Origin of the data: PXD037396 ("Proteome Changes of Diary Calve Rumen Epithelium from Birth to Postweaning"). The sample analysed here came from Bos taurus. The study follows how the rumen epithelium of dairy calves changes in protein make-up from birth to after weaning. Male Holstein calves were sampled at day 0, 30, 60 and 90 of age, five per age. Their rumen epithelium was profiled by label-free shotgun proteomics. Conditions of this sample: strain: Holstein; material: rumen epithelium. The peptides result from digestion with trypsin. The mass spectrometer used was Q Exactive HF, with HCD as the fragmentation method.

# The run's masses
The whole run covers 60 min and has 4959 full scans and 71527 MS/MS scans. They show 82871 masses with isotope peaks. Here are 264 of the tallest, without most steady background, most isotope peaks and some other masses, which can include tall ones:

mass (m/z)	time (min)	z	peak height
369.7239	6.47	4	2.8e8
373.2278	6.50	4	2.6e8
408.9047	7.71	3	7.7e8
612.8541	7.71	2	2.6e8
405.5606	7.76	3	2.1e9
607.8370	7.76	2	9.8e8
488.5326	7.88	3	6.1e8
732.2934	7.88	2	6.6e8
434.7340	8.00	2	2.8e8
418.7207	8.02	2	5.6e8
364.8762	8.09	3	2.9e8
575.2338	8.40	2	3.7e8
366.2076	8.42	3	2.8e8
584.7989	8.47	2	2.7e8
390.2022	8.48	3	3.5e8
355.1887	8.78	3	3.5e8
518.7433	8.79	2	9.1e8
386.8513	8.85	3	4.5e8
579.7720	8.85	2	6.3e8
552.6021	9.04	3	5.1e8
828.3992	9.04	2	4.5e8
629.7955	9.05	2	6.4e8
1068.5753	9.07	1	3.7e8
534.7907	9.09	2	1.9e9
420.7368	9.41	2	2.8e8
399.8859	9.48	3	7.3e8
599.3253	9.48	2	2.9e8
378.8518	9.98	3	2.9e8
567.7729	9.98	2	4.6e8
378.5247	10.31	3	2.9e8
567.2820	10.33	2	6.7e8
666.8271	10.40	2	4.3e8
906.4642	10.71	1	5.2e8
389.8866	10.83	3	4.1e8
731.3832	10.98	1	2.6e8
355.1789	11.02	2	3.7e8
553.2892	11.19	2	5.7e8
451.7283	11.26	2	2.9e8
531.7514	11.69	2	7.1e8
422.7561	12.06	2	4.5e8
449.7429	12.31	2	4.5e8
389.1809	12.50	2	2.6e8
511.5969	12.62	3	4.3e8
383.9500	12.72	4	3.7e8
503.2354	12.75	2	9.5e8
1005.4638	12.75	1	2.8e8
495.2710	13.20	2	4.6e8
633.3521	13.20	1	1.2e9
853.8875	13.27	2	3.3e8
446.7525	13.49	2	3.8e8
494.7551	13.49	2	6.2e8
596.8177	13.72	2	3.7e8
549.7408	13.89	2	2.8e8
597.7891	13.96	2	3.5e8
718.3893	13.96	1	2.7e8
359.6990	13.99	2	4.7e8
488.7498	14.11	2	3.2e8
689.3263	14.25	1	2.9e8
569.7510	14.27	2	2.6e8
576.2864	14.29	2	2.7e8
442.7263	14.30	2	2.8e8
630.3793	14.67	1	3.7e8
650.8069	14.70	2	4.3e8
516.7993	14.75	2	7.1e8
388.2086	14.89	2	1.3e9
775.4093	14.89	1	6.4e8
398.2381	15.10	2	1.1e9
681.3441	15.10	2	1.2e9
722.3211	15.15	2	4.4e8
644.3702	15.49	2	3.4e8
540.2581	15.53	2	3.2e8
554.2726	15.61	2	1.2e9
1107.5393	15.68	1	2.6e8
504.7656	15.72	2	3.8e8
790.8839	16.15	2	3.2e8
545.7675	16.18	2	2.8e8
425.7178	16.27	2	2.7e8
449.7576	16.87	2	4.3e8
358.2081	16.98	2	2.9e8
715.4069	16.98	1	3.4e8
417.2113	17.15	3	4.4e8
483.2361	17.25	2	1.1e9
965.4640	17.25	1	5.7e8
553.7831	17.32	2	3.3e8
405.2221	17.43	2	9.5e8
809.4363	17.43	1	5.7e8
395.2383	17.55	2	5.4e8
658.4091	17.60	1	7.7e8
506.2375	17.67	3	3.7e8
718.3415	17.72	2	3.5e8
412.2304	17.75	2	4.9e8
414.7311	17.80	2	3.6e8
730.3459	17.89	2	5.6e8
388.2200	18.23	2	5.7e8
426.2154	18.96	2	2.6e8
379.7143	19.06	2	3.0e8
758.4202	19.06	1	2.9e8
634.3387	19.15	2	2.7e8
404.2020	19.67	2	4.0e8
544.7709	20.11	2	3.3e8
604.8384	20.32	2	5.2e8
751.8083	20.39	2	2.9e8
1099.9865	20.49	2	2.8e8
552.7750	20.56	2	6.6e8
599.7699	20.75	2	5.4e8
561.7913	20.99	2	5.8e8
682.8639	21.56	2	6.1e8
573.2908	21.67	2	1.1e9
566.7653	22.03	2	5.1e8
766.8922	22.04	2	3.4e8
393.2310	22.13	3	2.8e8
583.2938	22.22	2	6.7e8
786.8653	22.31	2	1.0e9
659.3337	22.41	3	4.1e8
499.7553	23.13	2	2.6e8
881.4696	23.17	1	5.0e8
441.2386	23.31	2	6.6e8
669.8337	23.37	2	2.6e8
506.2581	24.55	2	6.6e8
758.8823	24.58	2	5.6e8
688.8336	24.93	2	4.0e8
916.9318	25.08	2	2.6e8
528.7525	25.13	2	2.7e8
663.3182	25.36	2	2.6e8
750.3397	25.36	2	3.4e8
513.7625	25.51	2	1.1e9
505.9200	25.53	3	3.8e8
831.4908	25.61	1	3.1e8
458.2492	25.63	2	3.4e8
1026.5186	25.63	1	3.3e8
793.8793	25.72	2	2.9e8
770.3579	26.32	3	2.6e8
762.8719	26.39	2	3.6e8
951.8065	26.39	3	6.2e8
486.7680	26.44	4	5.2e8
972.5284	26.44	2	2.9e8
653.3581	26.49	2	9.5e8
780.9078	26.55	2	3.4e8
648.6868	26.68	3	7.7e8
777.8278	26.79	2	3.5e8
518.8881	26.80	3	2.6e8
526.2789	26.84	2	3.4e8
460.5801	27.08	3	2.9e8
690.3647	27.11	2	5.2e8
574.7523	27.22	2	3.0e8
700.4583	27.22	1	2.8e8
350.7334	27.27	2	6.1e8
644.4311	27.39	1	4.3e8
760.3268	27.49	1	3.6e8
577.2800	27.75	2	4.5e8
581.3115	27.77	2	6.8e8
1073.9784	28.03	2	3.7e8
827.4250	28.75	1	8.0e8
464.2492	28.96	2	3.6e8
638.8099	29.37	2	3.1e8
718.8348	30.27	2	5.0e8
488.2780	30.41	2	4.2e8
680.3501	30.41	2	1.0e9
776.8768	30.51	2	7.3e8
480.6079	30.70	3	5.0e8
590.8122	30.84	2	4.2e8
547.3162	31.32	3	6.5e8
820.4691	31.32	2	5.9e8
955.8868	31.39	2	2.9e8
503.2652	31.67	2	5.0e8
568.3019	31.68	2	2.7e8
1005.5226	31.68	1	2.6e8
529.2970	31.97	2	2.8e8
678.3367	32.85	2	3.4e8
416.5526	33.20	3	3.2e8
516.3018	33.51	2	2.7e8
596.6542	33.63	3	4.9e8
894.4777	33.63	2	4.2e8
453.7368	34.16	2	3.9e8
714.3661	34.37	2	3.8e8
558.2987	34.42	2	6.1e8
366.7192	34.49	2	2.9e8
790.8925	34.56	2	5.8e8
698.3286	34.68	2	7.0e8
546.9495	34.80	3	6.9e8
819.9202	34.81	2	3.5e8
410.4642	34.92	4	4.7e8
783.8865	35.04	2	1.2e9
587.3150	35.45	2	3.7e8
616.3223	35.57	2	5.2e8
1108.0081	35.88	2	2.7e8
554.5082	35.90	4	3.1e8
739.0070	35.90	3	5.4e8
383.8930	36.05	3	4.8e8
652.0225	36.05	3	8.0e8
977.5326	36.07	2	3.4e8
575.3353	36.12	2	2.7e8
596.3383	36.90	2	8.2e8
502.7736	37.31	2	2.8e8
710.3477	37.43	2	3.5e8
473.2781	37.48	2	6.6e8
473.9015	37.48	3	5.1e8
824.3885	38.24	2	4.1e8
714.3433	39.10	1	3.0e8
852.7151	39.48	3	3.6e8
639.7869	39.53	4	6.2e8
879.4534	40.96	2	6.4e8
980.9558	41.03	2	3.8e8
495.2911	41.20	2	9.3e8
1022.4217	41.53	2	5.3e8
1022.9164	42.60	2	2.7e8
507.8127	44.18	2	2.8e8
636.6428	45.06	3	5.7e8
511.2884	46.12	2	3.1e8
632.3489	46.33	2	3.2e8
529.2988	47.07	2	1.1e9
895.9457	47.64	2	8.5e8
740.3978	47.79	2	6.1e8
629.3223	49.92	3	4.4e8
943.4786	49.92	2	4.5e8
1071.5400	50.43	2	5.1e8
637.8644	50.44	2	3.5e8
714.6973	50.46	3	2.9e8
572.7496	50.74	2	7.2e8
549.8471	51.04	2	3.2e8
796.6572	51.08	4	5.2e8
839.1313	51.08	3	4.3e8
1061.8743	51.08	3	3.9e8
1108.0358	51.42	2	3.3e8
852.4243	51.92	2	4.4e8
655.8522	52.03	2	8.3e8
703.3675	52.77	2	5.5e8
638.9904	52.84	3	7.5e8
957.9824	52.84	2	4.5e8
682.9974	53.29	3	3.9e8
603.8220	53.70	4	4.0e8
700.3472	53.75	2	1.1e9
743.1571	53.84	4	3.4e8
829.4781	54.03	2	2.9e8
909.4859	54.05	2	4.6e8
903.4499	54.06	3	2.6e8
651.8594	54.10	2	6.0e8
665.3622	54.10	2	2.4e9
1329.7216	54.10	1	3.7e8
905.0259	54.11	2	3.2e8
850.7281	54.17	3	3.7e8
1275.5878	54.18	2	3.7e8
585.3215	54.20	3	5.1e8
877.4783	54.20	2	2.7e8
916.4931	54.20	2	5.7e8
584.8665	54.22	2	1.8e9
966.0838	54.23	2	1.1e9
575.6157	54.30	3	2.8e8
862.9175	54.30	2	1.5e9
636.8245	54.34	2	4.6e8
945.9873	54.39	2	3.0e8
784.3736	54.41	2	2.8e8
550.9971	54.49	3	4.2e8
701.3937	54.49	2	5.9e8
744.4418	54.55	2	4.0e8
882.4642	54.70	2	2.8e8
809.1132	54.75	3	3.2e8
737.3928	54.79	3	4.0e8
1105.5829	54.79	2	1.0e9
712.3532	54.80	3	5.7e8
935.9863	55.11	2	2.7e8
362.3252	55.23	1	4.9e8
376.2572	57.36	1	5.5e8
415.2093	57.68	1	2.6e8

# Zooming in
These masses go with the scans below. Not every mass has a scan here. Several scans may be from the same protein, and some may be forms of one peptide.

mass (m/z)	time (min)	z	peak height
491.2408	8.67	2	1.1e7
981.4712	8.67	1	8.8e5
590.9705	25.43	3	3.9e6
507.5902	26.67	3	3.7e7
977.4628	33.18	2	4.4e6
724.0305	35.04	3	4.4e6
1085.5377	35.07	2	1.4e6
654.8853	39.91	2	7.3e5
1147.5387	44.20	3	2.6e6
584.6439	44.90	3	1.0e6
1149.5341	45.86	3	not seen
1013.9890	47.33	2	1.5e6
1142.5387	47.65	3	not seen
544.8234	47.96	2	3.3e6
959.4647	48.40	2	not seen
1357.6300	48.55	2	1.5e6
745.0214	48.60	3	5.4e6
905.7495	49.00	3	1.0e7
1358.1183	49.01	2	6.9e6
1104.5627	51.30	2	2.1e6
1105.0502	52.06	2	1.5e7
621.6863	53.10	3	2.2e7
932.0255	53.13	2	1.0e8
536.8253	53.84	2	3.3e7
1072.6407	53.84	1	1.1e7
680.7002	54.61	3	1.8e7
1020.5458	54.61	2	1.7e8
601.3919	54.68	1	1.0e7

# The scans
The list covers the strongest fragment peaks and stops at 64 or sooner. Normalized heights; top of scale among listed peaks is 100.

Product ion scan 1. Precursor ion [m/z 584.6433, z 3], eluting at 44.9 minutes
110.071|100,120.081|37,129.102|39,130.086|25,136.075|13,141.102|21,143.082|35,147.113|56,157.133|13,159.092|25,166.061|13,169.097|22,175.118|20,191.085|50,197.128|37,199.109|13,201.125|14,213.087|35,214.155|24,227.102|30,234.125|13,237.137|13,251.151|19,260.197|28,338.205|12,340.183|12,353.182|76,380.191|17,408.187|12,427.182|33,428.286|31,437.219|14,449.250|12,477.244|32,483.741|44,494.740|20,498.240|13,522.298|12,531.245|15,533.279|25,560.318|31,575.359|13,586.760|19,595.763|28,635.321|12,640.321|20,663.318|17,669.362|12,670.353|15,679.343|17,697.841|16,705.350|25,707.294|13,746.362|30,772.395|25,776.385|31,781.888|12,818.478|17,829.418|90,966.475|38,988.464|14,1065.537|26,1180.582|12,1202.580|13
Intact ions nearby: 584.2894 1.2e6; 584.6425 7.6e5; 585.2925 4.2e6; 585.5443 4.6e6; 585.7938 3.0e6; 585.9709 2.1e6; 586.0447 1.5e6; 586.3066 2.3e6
Peptide candidates: {"QLLANFSC(cam)N(deam)KFPAIK": "strong"}
Source protein: Protein-glutamine gamma-glutamyltransferase E (TGM3, A6QP57)
Peak identities: 120.081 immonium F, 129.102 y1-H2O, 130.086 y1-NH3, 147.113 y1, 214.155 a2, 260.197 y2, 338.205 b3-NH3, 428.286 y4, 522.298 b5-H2O, 533.279 y9 2+, 575.359 y5, 669.362 b6-H2O, 670.353 b6-NH3, 818.478 y7, 1065.537 y9

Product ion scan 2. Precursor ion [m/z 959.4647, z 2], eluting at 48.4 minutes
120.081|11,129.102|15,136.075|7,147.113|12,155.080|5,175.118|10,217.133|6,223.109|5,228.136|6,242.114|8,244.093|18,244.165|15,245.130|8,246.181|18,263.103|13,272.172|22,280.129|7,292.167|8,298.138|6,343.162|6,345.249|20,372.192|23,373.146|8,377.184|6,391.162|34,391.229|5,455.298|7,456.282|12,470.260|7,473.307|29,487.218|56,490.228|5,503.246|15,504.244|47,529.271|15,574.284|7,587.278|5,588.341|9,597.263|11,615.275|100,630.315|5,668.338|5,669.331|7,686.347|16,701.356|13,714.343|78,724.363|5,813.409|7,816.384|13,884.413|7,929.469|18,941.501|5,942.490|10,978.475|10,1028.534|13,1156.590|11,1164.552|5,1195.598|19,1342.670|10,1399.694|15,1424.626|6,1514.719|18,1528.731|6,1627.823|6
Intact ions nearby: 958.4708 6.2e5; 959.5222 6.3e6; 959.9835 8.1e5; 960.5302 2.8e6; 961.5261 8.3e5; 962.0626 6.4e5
Peptide candidates: {"GPSYNGWQVLDATPQER": "very strong"}
Source protein: Protein-glutamine gamma-glutamyltransferase E (TGM3, A6QP57)
Peak identities: 136.075 immonium Y, 155.080 b2, 175.118 y1, 242.114 b3, 529.271 y4, 630.315 y5, 701.356 y6, 816.384 y7, 929.469 y8, 1028.534 y9, 1156.590 y10, 1342.670 y11, 1399.694 y12

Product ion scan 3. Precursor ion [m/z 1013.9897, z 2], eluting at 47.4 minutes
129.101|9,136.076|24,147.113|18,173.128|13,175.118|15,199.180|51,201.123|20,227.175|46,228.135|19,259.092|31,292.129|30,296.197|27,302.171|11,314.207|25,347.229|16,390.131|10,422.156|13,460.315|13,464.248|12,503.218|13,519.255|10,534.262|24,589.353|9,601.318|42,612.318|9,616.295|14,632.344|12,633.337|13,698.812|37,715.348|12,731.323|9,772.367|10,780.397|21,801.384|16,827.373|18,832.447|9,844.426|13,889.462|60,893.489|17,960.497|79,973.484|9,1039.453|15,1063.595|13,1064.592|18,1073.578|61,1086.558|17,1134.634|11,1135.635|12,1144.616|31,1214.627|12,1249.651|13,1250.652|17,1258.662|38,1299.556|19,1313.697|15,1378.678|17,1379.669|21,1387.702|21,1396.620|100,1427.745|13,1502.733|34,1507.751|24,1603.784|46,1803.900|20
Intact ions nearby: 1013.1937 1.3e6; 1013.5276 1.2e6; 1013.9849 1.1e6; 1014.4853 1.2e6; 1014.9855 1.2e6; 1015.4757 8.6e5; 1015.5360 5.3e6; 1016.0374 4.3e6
Peptide candidates: {"EEYVQEDAGIIFVGSTNR": "very strong"}
Source protein: Protein-glutamine gamma-glutamyltransferase E (TGM3, A6QP57)
Peak identities: 136.076 immonium Y, 175.118 y1, 259.092 b2, 422.156 b3, 503.218 b4-H2O, 534.262 y5, 616.295 y6-NH3, 633.337 y6, 780.397 y7, 893.489 y8, 1063.595 y10, 1134.634 y11, 1135.635 y11 M+1, 1249.651 y12, 1250.652 y12 M+1, 1378.678 y13

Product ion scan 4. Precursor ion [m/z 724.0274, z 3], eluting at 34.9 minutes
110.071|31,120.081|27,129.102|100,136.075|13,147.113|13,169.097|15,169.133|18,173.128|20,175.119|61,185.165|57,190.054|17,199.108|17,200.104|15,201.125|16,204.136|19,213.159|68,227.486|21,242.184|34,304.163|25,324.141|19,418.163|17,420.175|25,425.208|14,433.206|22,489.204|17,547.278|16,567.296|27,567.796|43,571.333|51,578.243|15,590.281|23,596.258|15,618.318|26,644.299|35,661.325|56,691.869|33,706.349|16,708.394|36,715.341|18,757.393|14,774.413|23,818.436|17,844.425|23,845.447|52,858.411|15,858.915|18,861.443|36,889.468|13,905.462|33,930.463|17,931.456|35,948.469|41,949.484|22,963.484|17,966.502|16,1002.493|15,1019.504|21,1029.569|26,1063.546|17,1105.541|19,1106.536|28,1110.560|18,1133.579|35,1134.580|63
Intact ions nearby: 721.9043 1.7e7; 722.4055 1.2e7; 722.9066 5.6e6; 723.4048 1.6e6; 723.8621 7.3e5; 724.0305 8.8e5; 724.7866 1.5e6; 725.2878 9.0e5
Peptide candidates: {"LKPTMSFSATSASSLAR(cit)EER": "strong"}
Source protein: Protein-glutamine gamma-glutamyltransferase E (TGM3, A6QP57)
Peak identities: 120.081 immonium F, 175.119 y1, 242.184 b2, 304.163 y2, 433.206 y3, 567.296 b11-H2O 2+, 571.333 b5, 590.281 y4, 644.299 y5-NH3, 661.325 y5, 757.393 y6-NH3, 774.413 y6, 844.425 y7-NH3, 861.443 y7, 930.463 y8-H2O, 931.456 y8-NH3, 948.469 y8, 963.484 b9, 1002.493 y9-NH3, 1019.504 y9, 1106.536 y10, 1133.579 b11-H2O

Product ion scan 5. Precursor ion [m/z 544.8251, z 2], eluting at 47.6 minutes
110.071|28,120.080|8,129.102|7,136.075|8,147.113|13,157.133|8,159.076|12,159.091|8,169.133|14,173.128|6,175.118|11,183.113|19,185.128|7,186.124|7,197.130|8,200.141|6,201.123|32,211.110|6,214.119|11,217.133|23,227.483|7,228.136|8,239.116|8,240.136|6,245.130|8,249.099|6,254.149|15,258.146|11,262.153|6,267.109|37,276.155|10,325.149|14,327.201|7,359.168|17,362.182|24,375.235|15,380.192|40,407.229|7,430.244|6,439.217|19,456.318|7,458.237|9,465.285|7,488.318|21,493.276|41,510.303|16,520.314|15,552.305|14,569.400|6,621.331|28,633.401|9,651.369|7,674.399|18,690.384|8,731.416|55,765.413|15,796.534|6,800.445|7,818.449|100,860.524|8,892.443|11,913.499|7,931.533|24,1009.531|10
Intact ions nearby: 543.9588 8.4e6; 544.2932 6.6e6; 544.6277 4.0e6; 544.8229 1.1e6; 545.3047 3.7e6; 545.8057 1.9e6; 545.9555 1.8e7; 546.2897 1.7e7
Peptide candidates: {"EVNLILM(ox)LK": "strong"}
Source protein: Protein-glutamine gamma-glutamyltransferase E (TGM3, A6QP57)
Peak identities: 129.102 y1-H2O, 147.113 y1, 201.123 a2, 211.110 b2-H2O, 325.149 b3-H2O, 407.229 y3, 439.217 b4-NH3, 456.318 y4-CH4SO, 520.314 y4, 552.305 b5-NH3, 569.400 y5-CH4SO, 633.401 y5, 860.524 y7
Apparently also in the isolation window: HELLQPFNVLYEK, charge 3, m/z 543.96; its peaks: 267.109 b2, 276.155 y2, 380.192 b3, 493.276 b4, 621.331 b5, 651.369 y5, 765.413 y6, 1009.531 y8

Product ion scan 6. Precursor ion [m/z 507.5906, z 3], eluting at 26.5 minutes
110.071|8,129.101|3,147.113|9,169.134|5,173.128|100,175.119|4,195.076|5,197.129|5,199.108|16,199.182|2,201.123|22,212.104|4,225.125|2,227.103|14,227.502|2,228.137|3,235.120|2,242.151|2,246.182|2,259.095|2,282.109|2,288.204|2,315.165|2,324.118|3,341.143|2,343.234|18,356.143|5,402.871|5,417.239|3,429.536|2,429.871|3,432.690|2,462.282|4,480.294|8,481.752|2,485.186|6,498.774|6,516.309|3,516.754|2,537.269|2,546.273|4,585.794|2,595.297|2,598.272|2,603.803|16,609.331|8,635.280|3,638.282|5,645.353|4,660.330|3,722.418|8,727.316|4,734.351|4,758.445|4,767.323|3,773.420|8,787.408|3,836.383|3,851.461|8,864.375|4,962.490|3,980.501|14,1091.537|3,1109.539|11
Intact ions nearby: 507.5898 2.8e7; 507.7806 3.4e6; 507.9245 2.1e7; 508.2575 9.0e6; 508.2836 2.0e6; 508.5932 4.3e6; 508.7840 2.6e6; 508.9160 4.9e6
Peptide candidates: {"SLNPEEEIEHPVK": "very strong"}
Source protein: Protein-glutamine gamma-glutamyltransferase E (TGM3, A6QP57)
Peak identities: 110.071 immonium H, 129.101 y1-H2O, 147.113 y1, 169.134 PV-CO internal, 173.128 a2, 197.129 PV internal, 199.108 PE-CO internal, 201.123 b2, 212.104 NP internal, 227.103 PE internal, 235.120 HP internal, 246.182 y2, 315.165 b3, 341.143 NPE internal, 343.234 y3, 356.143 PEE internal, 402.871 y10 3+, 462.282 y4-H2O, 480.294 y4, 481.752 y8-H2O 2+, 485.186 PEEE internal, 546.273 y9-H2O 2+, 598.272 PEEEI internal, 603.803 y10 2+, 609.331 y5, 722.418 y6, 727.316 PEEEIE internal, 851.461 y7, 962.490 y8-H2O, 980.501 y8, 1091.537 y9-H2O, 1109.539 y9

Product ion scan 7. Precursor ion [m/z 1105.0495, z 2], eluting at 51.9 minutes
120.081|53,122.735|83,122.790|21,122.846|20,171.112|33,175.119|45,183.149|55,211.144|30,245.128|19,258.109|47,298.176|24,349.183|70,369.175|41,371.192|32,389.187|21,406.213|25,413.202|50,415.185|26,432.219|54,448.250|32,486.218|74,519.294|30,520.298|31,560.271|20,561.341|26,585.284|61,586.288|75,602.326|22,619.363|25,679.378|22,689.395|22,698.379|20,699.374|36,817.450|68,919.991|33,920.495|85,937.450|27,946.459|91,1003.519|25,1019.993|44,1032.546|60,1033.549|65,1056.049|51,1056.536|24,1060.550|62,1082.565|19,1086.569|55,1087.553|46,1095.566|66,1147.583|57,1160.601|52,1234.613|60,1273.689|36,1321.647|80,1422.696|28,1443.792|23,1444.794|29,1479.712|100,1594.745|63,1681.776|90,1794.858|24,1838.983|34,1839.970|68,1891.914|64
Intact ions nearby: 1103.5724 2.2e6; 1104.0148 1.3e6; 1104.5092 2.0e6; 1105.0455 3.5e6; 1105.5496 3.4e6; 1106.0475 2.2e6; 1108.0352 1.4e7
Peptide candidates: {"AVFPLSN(deam)GTSSSGWGAQLVSSR": "very strong"}
Source protein: Protein-glutamine gamma-glutamyltransferase E (TGM3, A6QP57)
Peak identities: 120.081 immonium F, 171.112 b2, 175.119 y1, 183.149 PL-CO internal, 211.144 PL internal, 245.128 FP internal, 298.176 PLS internal, 349.183 y3, 413.202 PLSN(deam) internal, 448.250 y4, 689.395 y6, 817.450 y8, 937.450 y19-H2O 2+, 946.459 y19 2+, 1019.993 y20 2+, 1060.550 y10, 1147.583 y11, 1234.613 y12, 1321.647 y13, 1422.696 y14, 1479.712 y15, 1594.745 y16, 1681.776 y17, 1794.858 y18, 1891.914 y19

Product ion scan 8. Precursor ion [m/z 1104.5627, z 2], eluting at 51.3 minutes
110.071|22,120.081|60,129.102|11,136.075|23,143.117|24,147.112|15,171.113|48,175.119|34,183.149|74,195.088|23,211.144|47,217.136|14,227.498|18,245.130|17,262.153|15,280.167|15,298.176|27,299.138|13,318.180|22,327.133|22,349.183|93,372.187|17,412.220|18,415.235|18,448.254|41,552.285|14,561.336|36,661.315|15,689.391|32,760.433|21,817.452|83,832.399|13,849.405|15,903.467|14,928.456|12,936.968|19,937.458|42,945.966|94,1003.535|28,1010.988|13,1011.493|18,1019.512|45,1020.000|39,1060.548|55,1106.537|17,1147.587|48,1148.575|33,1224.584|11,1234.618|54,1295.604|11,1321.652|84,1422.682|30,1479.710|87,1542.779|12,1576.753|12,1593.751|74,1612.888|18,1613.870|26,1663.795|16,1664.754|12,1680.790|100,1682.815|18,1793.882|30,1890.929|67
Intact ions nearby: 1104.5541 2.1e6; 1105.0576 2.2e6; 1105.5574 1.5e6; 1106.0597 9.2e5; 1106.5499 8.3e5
Against scan 7, the neutral mass is about 0.97 Da lighter. The peaks in common include scan 7's y6, y8, y10, y11, y12, y13, y14 and y15. Moved by the same mass, divided by the ion's charge: scan 7's y16 to 1593.751, y17 to 1680.790, y18 to 1793.882, y19 to 1890.929, y19 2+ to 945.966.
Peptide candidates: {"AVFPLSNGTSSSGWGAQLVSSR": "strong"}
Source protein: Protein-glutamine gamma-glutamyltransferase E (TGM3, A6QP57)
Peak identities: 120.081 immonium F, 143.117 a2, 171.113 b2, 175.119 y1, 183.149 PL-CO internal, 211.144 PL internal, 217.136 FP-CO internal, 245.130 FP internal, 262.153 y2, 280.167 PLS-H2O internal, 298.176 PLS internal, 318.180 b3, 349.183 y3, 372.187 LSNG internal, 412.220 PLSN internal, 415.235 b4, 448.254 y4, 561.336 y5, 689.391 y6, 760.433 y7, 817.452 y8, 832.399 y17-NH3 2+, 936.968 y19-H2O 2+, 937.458 y19-NH3 2+, 945.966 y19 2+, 1003.535 y9, 1010.988 y20-NH3 2+, 1011.493 y20-NH3 2+ M+1, 1019.512 y20 2+, 1060.548 y10, 1147.587 y11, 1148.575 b12, 1234.618 y12, 1321.652 y13, 1422.682 y14, 1479.710 y15, 1576.753 y16-NH3, 1593.751 y16, 1663.795 y17-NH3, 1680.790 y17, 1793.882 y18, 1890.929 y19

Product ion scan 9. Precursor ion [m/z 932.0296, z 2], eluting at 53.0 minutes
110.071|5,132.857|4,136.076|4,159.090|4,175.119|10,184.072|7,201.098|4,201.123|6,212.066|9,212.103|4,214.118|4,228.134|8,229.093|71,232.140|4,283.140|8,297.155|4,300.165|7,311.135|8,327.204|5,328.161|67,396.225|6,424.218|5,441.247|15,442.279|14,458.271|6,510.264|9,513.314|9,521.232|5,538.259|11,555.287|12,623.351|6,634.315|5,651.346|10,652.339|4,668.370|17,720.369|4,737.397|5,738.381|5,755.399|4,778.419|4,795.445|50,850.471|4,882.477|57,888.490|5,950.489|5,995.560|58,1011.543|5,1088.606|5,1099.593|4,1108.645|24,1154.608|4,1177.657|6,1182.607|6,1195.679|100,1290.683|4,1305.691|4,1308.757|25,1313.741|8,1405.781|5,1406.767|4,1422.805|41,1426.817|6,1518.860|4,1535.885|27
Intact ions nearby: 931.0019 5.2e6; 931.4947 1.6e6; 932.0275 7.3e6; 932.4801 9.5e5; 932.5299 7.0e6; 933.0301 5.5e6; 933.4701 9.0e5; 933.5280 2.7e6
Peptide candidates: {"NNVLNISILSPANAPIGR": "very strong"}
Source protein: Protein-glutamine gamma-glutamyltransferase E (TGM3, A6QP57)
Peak identities: 175.119 y1, 201.098 a2, 201.123 IS internal, 212.066 b2-NH3, 214.118 NV internal, 228.134 LN internal, 229.093 b2, 232.140 y2, 283.140 PAN internal, 300.165 a3, 311.135 b3-NH3, 327.204 NVL internal, 328.161 b3, 396.225 NAPI internal, 424.218 b4-NH3, 441.247 b4, 442.279 y4, 513.314 y5, 538.259 b5-NH3, 555.287 b5, 651.346 b6-NH3, 668.370 b6, 737.397 b7-H2O, 738.381 b7-NH3, 755.399 b7, 778.419 y8-NH3, 795.445 y8, 850.471 b8-H2O, 882.477 y9, 995.560 y10, 1108.645 y11, 1177.657 y12-H2O, 1195.679 y12, 1308.757 y13, 1405.781 y14-NH3, 1422.805 y14, 1518.860 y15-NH3, 1535.885 y15

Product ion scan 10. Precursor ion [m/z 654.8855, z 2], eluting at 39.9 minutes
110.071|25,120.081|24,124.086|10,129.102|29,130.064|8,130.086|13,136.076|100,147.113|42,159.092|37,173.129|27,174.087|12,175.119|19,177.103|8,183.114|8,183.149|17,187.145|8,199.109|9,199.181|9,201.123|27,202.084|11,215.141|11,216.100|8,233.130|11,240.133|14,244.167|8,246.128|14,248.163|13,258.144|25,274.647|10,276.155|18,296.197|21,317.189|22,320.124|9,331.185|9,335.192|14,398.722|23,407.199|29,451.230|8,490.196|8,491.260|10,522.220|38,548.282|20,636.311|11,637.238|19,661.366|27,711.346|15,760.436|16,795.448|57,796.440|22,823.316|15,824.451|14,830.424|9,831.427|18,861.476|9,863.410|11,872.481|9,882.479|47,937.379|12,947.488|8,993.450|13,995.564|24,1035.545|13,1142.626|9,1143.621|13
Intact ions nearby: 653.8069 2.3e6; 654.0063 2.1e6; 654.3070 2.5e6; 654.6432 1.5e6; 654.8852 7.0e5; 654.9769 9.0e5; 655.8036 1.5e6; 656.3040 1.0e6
Against scan 9, the neutral mass is about 554.29 Da lighter. Recurring here: scan 9's y1, y8, y9 and y10.
Peptide candidates: {"ISILSPANAPIGR": "strong"}
Source protein: Protein-glutamine gamma-glutamyltransferase E (TGM3, A6QP57)
Peak identities: 173.129 a2, 175.119 y1, 183.114 b2-H2O, 201.123 b2, 296.197 b3-H2O, 795.448 y8, 882.479 y9, 995.564 y10

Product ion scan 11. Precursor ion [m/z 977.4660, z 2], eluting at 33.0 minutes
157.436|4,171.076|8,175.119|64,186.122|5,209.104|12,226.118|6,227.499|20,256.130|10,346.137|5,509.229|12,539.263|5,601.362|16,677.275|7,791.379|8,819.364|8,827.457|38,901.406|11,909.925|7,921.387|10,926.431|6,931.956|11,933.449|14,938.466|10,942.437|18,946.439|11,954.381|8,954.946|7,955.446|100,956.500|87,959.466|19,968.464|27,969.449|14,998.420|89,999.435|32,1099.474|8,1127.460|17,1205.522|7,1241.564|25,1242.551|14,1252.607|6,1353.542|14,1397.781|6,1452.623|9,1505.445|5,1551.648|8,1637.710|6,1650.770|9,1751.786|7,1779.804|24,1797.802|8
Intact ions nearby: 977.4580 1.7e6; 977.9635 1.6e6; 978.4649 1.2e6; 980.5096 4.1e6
Peptide candidates: {"TTAVC(cam)QVTDEPEVVVER, carrying a sodium ion in place of a proton (+21.982 Da) at an undetermined site": "weak"}
Source protein: Protein-glutamine gamma-glutamyltransferase E (TGM3, A6QP57), if the peptide is right
Peak identities: 175.119 y1, 256.130 b3-H2O, 601.362 y5, 827.457 y7, 956.500 y8, 968.464 precursor-H2O 2+, 998.420 b9, 1127.460 b10, 1353.542 b12, 1452.623 b13, 1650.770 b15, 1779.804 b16

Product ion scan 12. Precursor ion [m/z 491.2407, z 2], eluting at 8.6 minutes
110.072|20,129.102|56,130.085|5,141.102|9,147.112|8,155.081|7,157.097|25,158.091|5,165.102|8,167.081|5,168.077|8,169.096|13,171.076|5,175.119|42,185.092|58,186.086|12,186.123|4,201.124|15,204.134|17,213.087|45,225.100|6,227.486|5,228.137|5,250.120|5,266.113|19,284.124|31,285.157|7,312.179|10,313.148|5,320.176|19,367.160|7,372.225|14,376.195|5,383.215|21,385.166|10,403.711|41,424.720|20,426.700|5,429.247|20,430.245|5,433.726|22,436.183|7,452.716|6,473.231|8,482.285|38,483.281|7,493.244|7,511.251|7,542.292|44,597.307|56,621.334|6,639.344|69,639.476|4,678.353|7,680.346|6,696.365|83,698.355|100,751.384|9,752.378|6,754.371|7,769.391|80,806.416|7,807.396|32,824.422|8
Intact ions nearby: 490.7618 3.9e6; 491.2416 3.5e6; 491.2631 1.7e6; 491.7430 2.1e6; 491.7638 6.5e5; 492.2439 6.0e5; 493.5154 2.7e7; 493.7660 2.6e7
Peptide candidates: {"DPATDVAHR": "very strong"}
Source protein: Protein-glutamine gamma-glutamyltransferase E (TGM3, A6QP57)
Peak identities: 110.072 immonium H, 141.102 PA-CO internal, 158.091 y1-NH3, 169.096 PA internal, 175.119 y1, 185.092 a2, 213.087 b2, 266.113 b3-H2O, 284.124 b3, 312.179 y2, 367.160 b4-H2O, 376.195 y7-H2O 2+, 383.215 y3, 385.166 b4, 424.720 y8-H2O 2+, 433.726 y8 2+, 482.285 y4, 597.307 y5, 680.346 y6-H2O, 698.355 y6, 751.384 y7-H2O, 752.378 y7-NH3, 769.391 y7

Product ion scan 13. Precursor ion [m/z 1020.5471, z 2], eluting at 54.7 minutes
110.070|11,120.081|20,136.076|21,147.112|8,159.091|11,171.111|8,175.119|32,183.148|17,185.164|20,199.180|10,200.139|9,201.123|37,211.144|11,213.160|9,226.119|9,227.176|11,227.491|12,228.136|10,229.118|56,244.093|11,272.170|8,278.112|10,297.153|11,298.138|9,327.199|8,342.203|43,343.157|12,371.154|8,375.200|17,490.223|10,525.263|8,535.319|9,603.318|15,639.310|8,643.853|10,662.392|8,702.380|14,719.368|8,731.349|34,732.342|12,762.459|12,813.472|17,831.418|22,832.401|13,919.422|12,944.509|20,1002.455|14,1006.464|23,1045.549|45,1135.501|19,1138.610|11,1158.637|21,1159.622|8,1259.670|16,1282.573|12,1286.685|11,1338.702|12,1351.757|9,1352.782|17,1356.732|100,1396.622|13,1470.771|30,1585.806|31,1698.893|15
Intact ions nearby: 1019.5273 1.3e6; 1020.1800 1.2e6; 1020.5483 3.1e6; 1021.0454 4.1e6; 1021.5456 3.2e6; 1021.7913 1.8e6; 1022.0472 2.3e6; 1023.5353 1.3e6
Peptide candidates: {"DIILDNPTLTLEVLDEAR": "very strong"}
Source protein: Protein-glutamine gamma-glutamyltransferase E (TGM3, A6QP57)
Peak identities: 175.119 y1, 185.164 VL-CO internal, 199.180 II-CO internal, 201.123 a2, 213.160 VL internal, 227.176 II internal, 229.118 b2, 342.203 b3, 375.200 y3, 490.223 y4, 603.318 y5, 702.380 y6, 831.418 y7, 944.509 y8, 1045.549 y9, 1158.637 y10, 1259.670 y11, 1338.702 b12, 1356.732 y12, 1470.771 y13, 1585.806 y14, 1698.893 y15

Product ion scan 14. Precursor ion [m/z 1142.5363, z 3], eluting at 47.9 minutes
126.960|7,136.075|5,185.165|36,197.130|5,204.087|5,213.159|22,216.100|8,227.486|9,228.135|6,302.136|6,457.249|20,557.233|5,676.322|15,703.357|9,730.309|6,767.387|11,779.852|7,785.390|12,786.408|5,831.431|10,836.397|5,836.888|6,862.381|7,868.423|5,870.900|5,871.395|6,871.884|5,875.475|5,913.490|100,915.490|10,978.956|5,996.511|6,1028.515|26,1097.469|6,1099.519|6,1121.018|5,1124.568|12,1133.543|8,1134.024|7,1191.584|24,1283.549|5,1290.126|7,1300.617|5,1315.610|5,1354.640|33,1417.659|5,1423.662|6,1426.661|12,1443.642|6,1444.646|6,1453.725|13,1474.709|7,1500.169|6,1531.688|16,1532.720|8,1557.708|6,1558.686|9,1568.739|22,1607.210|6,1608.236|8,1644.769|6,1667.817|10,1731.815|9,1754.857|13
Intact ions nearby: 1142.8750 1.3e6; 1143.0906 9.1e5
Peptide candidates: {"VITNFNSAHDTDQN(deam)LSVDVYYDPLGRPMDK": "weak", "VITNFNSAHDTDQ(deam)NLSVDVYYDPLGRPMDK": "very weak", "VITN(deam)FNSAHDTDQNLSVDVYYDPLGRPMDK": "very weak", "VITNFN(deam)SAHDTDQNLSVDVYYDPLGRPMDK": "very weak"}
Localization is not certain.
Source protein: Protein-glutamine gamma-glutamyltransferase E (TGM3, A6QP57), if the peptide is right
Peak identities (top candidate): 136.075 immonium Y, 185.165 a2, 213.159 b2, 216.100 TN internal, 302.136 SVD internal, 457.249 y8 2+, 703.357 y6, 779.852 b14 2+, 836.397 b15 2+, 870.900 b16-H2O 2+, 871.395 b16-NH3 2+, 913.490 y8, 1028.515 y9, 1099.519 b10, 1191.584 y10, 1315.610 b12, 1354.640 y11, 1417.659 y25-NH3 2+, 1443.642 b13, 1444.646 b13 M+1, 1453.725 y12, 1558.686 b14, 1568.739 y13, 1607.210 y28 2+, 1667.817 y14, 1754.857 y15

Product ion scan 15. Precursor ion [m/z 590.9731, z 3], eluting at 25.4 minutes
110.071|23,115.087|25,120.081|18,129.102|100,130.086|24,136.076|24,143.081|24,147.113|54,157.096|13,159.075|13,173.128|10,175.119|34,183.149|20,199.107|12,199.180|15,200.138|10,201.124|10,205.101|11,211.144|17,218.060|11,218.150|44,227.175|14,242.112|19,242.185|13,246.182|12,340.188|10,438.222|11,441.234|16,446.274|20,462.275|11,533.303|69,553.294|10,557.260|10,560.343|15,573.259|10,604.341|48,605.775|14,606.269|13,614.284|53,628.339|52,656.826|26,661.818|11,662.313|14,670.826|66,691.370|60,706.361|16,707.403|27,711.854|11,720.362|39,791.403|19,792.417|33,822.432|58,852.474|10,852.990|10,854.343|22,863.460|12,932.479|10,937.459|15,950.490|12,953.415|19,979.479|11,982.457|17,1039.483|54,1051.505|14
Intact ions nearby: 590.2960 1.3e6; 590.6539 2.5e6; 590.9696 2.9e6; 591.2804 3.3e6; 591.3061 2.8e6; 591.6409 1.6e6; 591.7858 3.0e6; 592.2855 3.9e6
Peptide candidates: {"LKPTM(ox)SFSATSASSLAR": "very strong"}
Source protein: Protein-glutamine gamma-glutamyltransferase E (TGM3, A6QP57)
Peak identities: 120.081 immonium F, 175.119 y1, 242.185 b2, 446.274 y4, 533.303 y5, 604.341 y6, 691.370 y7, 792.417 y8, 863.460 y9, 932.479 y10-H2O, 950.490 y10, 979.479 b9

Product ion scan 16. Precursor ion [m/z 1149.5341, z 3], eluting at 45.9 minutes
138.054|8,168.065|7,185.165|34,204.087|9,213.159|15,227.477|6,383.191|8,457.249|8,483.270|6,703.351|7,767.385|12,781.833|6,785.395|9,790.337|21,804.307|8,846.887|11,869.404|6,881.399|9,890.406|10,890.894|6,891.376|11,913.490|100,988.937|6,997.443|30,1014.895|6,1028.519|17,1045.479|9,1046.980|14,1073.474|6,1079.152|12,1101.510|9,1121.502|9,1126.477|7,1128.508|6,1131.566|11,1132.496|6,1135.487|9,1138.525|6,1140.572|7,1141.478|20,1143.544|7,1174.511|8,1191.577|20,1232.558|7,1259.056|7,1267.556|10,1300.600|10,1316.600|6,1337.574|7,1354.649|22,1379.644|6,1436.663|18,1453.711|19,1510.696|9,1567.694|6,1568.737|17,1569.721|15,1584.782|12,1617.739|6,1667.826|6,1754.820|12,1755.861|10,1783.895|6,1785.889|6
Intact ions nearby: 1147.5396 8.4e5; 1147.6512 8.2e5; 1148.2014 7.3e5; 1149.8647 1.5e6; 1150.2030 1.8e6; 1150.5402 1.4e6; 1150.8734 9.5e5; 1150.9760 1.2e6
Peptide candidates: {"VITNFNSAHDTDQNLSVDVYYDPLGRPMDK with a sodium ion in place of a proton (+21.982 Da) (unlocalised)": "strong"}
Source protein: Protein-glutamine gamma-glutamyltransferase E (TGM3, A6QP57)
Peak identities: 185.165 a2, 213.159 b2, 383.191 DPLG internal, 457.249 y8 2+, 703.351 y6, 781.833 b14-NH3 2+, 790.337 b14 2+, 846.887 b15 2+, 869.404 y15-NH3 2+, 881.399 b16-H2O 2+, 890.406 b16 2+, 913.490 y8, 988.937 b18-NH3 2+, 997.443 b18 2+, 1028.519 y9, 1046.980 b19 2+, 1121.502 b10, 1128.508 b20 2+, 1143.544 precursor-H2O 3+, 1191.577 y10, 1259.056 b22-NH3 2+, 1267.556 b22 2+, 1300.600 y22 2+, 1337.574 b12, 1354.649 y11, 1379.644 y24 2+, 1436.663 y25 2+, 1453.711 y12, 1568.737 y13, 1617.739 y28 2+, 1667.826 y14, 1754.820 y15

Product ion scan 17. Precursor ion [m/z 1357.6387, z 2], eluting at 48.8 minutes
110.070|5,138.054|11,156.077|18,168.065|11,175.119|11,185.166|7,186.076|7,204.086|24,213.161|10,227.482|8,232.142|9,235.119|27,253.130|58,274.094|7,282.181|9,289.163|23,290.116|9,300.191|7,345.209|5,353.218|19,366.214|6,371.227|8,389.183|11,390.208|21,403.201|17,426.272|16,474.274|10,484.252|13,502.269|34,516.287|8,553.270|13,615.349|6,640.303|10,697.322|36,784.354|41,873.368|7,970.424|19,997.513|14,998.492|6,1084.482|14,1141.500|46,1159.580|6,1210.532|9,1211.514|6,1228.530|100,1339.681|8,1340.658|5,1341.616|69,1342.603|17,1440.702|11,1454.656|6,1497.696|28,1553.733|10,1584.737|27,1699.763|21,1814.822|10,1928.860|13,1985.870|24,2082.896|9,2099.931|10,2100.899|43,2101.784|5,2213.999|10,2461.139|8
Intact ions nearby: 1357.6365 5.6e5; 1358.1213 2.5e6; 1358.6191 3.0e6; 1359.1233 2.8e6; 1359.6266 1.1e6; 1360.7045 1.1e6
Peptide candidates: {"VLSAMINGNDDSGVISGNWSGSYTGGR": "strong"}
Source protein: Protein-glutamine gamma-glutamyltransferase E (TGM3, A6QP57)
Peak identities: 175.119 y1, 185.166 a2, 213.161 b2, 232.142 y2, 282.181 b3-H2O, 289.163 y3, 290.116 SAM internal, 300.191 b3, 353.218 b4-H2O, 371.227 b4, 390.208 y4, 403.201 LSAM internal, 474.274 a5, 484.252 b5-H2O, 502.269 b5, 553.270 y5, 615.349 b6, 640.303 y6, 697.322 y7, 784.354 y8, 970.424 y9, 1084.482 y10, 1141.500 y11, 1210.532 y12-H2O, 1211.514 y12-NH3, 1228.530 y12, 1341.616 y13, 1440.702 y14, 1497.696 y15, 1584.737 y16, 1699.763 y17, 1814.822 y18, 1928.860 y19, 1985.870 y20, 2082.896 y21-NH3, 2099.931 y21

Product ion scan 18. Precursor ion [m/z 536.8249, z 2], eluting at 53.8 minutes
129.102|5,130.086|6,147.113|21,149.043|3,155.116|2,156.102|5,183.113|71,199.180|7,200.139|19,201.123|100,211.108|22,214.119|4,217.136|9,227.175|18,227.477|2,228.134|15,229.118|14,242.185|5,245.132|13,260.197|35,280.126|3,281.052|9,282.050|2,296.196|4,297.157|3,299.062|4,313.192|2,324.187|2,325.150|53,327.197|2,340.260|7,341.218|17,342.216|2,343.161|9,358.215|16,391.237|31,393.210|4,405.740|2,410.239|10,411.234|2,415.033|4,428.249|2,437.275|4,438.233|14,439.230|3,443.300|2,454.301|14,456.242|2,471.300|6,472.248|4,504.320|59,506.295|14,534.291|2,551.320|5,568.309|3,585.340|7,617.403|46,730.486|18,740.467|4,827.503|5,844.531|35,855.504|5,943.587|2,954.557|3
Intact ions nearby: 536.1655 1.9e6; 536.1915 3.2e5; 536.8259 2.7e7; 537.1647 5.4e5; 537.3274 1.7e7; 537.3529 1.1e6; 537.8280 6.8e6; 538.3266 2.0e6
Compared with scan 5, this peptide measures about 16.00 Da lighter. The peaks in common include that scan's y1. Moved by the same mass: that scan's y3 to 391.237, y4 to 504.320, y5 to 617.403, y7 to 844.531.
Peptide candidates: {"EVNLILMLK": "very strong"}
Source protein: Protein-glutamine gamma-glutamyltransferase E (TGM3, A6QP57)
Peak identities: 129.102 y1-H2O, 130.086 y1-NH3, 147.113 y1, 199.180 LI-CO internal, 200.139 NL-CO internal, 201.123 a2, 211.108 b2-H2O, 214.119 VN internal, 217.136 LM-CO internal, 227.175 LI internal, 228.134 NL internal, 229.118 b2, 242.185 y2-H2O, 245.132 LM internal, 260.197 y2, 325.150 b3-H2O, 340.260 LIL internal, 341.218 NLI internal, 343.161 b3, 358.215 ILM internal, 391.237 y3, 428.249 a4, 438.233 b4-H2O, 454.301 NLIL internal, 456.242 b4, 471.300 LILM internal, 504.320 y4, 551.320 b5-H2O, 617.403 y5, 730.486 y6, 827.503 y7-NH3, 844.531 y7, 943.587 y8

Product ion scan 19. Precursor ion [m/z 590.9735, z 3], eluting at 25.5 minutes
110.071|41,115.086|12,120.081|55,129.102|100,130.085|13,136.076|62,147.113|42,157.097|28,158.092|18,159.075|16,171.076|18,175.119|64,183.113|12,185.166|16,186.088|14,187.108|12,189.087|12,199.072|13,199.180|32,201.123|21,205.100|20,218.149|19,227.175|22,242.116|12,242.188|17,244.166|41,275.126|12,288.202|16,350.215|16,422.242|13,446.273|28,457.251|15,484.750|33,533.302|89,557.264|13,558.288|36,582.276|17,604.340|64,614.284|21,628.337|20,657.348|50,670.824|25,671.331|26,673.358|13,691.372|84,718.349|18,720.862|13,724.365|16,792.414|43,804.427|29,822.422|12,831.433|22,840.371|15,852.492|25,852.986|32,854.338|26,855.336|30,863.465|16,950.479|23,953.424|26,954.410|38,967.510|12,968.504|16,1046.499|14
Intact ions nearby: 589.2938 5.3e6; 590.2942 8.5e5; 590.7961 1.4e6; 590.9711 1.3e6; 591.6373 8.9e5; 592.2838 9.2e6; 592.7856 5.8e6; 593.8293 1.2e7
The same precursor as scan 15 and at about the same time. Recurring here: scan 15's y1, y4, y5, y6, y7, y8, y9 and y10.
Peptide candidates: {"LKPTM(ox)SFSATSASSLAR": "very strong"}
Source protein: Protein-glutamine gamma-glutamyltransferase E (TGM3, A6QP57)
Peak identities: 120.081 immonium F, 158.092 y1-NH3, 175.119 y1, 242.188 b2, 446.273 y4, 533.302 y5, 604.340 y6, 673.358 y7-H2O, 691.372 y7, 792.414 y8, 863.465 y9, 950.479 y10

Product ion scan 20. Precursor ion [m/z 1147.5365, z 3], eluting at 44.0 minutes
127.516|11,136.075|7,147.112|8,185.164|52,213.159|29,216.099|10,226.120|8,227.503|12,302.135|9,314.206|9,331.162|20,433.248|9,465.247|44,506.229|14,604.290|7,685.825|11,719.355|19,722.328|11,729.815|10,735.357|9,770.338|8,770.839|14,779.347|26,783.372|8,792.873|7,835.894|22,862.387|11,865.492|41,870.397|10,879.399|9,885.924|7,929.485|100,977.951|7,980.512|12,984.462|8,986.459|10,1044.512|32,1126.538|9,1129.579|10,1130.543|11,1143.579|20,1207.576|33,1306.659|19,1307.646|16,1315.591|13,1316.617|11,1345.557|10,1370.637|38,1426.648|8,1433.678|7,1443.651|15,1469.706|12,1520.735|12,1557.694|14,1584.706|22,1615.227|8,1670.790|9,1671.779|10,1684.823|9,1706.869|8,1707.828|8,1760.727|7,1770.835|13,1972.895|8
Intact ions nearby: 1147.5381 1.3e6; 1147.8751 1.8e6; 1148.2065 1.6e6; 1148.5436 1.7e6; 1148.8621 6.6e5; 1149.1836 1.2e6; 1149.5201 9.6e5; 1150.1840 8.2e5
Peptide candidates: {"VITNFNSAHDTDQNLSVDVYYDPLGRPM(ox)DK": "very strong"}
Source protein: Protein-glutamine gamma-glutamyltransferase E (TGM3, A6QP57)
Peak identities: 136.075 immonium Y, 147.112 y1, 185.164 a2, 213.159 b2, 216.099 TN internal, 302.135 SVD internal, 314.206 b3, 433.248 y8-CH4SO 2+, 465.247 y8 2+, 506.229 y4, 604.290 y10 2+, 685.825 y11 2+, 719.355 y6, 722.328 b13 2+, 735.357 y12 2+, 770.338 b14-H2O 2+, 770.839 b14-NH3 2+, 779.347 b14 2+, 792.873 y13 2+, 835.894 b15 2+, 865.492 y8-CH4SO, 870.397 b16-H2O 2+, 879.399 b16 2+, 885.924 y15 2+, 929.485 y8, 977.951 b18-NH3 2+, 980.512 y9-CH4SO, 986.459 b18 2+, 1044.512 y9, 1143.579 y10-CH4SO, 1207.576 y10, 1315.591 b12, 1370.637 y11, 1443.651 b13, 1469.706 y12, 1520.735 y13-CH4SO, 1557.694 b14, 1670.790 b15, 1770.835 y15

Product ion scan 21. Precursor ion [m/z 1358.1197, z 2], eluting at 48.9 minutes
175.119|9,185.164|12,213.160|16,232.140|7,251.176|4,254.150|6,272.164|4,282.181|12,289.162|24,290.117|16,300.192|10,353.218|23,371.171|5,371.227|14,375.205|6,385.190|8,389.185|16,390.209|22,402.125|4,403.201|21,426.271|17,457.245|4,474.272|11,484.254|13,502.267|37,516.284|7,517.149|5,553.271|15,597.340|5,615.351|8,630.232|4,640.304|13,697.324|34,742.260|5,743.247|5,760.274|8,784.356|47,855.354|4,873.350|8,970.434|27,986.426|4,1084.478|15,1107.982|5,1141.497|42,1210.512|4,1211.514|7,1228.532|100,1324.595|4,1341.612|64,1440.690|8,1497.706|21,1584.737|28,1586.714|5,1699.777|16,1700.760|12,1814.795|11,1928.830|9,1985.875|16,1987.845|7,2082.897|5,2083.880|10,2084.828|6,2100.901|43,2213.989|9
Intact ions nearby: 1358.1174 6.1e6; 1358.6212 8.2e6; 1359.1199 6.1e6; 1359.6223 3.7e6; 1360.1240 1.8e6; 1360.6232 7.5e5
Against scan 17, the neutral mass is about 0.96 Da heavier. The peaks in common include that scan's y12, y13, y14, y15, y16, y17, y18 and y19. Shifted by that mass: that scan's y21 to 2100.901.
Peptide candidates: {"VLSAMIN(deam)GNDDSGVISGNWSGSYTGGR": "strong"}
Source protein: Protein-glutamine gamma-glutamyltransferase E (TGM3, A6QP57)
Peak identities: 175.119 y1, 185.164 a2, 213.160 b2, 232.140 y2, 282.181 b3-H2O, 289.162 y3, 290.117 SAM internal, 300.192 b3, 353.218 b4-H2O, 371.227 b4, 390.209 y4, 402.125 N(deam)GND internal, 403.201 LSAM internal, 474.272 a5, 484.254 b5-H2O, 502.267 b5, 553.271 y5, 597.340 b6-H2O, 615.351 b6, 640.304 y6, 697.324 y7, 784.356 y8, 970.434 y9, 1084.478 y10, 1141.497 y11, 1210.512 y12-H2O, 1211.514 y12-NH3, 1228.532 y12, 1324.595 y13-NH3, 1341.612 y13, 1440.690 y14, 1497.706 y15, 1584.737 y16, 1699.777 y17, 1814.795 y18, 1928.830 y19, 2100.901 y21

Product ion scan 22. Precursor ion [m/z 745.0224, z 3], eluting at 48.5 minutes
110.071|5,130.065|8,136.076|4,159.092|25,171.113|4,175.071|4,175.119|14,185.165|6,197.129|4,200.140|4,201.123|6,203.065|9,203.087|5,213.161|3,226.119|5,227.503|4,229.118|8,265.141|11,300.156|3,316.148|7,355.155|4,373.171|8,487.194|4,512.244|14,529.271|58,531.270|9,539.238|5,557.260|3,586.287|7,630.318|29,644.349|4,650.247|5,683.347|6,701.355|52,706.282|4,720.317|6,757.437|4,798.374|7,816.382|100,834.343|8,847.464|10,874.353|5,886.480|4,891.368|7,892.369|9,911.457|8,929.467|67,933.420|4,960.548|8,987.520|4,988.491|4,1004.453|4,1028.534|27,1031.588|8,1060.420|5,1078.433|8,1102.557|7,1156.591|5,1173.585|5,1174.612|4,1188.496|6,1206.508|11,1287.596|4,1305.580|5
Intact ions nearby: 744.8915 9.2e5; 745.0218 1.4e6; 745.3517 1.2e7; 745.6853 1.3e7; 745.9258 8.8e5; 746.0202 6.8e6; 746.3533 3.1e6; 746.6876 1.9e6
Against scan 2, the neutral mass is about 315.13 Da heavier. The peaks in common include that scan's y1, y4, y5, y6, y7, y8, y9 and y10.
Peptide candidates: {"SDLGPSYNGWQVLDATPQER": "very strong"}
Source protein: Protein-glutamine gamma-glutamyltransferase E (TGM3, A6QP57)
Peak identities: 136.076 immonium Y, 159.092 immonium W, 171.113 LG internal, 175.071 a2, 175.119 y1, 185.165 VL-CO internal, 201.123 DL-CO internal, 203.065 b2, 213.161 VL internal, 226.119 PQ internal, 229.118 DL internal, 265.141 y4 2+, 300.156 LDA internal, 316.148 b3, 373.171 b4, 512.244 y4-NH3, 529.271 y4, 557.260 b6, 630.318 y5, 683.347 y6-H2O, 701.355 y6, 720.317 b7, 798.374 y7-H2O, 816.382 y7, 874.353 b9-NH3, 911.457 y8-H2O, 929.467 y8, 1028.534 y9, 1156.591 y10, 1188.496 b11-NH3
Apparently also in the isolation window: MALADTELLPC(cam)VR, charge 2, m/z 744.88; its peaks: 531.270 y4, 644.349 y5, 757.437 y6, 886.480 y7, 987.520 y8, 1102.557 y9, 1173.585 y10

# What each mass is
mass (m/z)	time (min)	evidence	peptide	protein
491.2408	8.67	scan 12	DPATDVAHR	TGM3
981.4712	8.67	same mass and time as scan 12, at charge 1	DPATDVAHR	TGM3
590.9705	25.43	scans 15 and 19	LKPTM(ox)SFSATSASSLAR	TGM3
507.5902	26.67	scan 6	SLNPEEEIEHPVK	TGM3
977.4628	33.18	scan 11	TTAVC(cam)QVTDEPEVVVER, carrying a sodium ion in place of a proton (+21.982 Da) at an undetermined site (only a guess)	TGM3, if the peptide is right
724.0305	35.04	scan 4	LKPTMSFSATSASSLAR(cit)EER	TGM3
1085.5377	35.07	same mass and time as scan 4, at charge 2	LKPTMSFSATSASSLAR(cit)EER	TGM3
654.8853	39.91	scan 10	ISILSPANAPIGR	TGM3
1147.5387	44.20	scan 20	VITNFNSAHDTDQNLSVDVYYDPLGRPM(ox)DK	TGM3
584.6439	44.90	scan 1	QLLANFSC(cam)N(deam)KFPAIK	TGM3
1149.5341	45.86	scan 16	VITNFNSAHDTDQNLSVDVYYDPLGRPMDK with a sodium ion in place of a proton (+21.982 Da); the site is not settled	TGM3
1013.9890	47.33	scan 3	EEYVQEDAGIIFVGSTNR	TGM3
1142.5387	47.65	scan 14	VITNFNSAHDTDQN(deam)LSVDVYYDPLGRPMDK (uncertain)	TGM3, if the peptide is right
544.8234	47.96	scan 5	EVNLILM(ox)LK	TGM3
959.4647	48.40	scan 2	GPSYNGWQVLDATPQER	TGM3
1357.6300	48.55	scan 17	VLSAMINGNDDSGVISGNWSGSYTGGR	TGM3
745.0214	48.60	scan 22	SDLGPSYNGWQVLDATPQER	TGM3
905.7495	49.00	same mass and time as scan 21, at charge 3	VLSAMIN(deam)GNDDSGVISGNWSGSYTGGR	TGM3
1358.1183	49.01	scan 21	VLSAMIN(deam)GNDDSGVISGNWSGSYTGGR	TGM3
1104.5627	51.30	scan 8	AVFPLSNGTSSSGWGAQLVSSR	TGM3
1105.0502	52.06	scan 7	AVFPLSN(deam)GTSSSGWGAQLVSSR	TGM3
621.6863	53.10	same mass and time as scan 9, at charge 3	NNVLNISILSPANAPIGR	TGM3
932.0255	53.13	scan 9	NNVLNISILSPANAPIGR	TGM3
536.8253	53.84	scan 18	EVNLILMLK	TGM3
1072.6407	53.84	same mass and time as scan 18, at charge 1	EVNLILMLK	TGM3
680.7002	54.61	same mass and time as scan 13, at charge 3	DIILDNPTLTLEVLDEAR	TGM3
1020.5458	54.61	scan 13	DIILDNPTLTLEVLDEAR	TGM3
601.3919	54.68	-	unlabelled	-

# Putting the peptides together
- Scans 1, 2, 3, 4, 5, 6, 7, 8, 9, 10, 12, 13, 15, 16, 17, 18, 19, 20, 21 and 22: 15 peptides of Protein-glutamine gamma-glutamyltransferase E (TGM3, A6QP57). These scans cover residues 70-109, 152-169, 201-209, 218-244, 292-321, 340-359, 458-477, 496-504, 540-552, 587-604 and 668-682 of its 691 residues. Scans 11 and 14 may belong here too.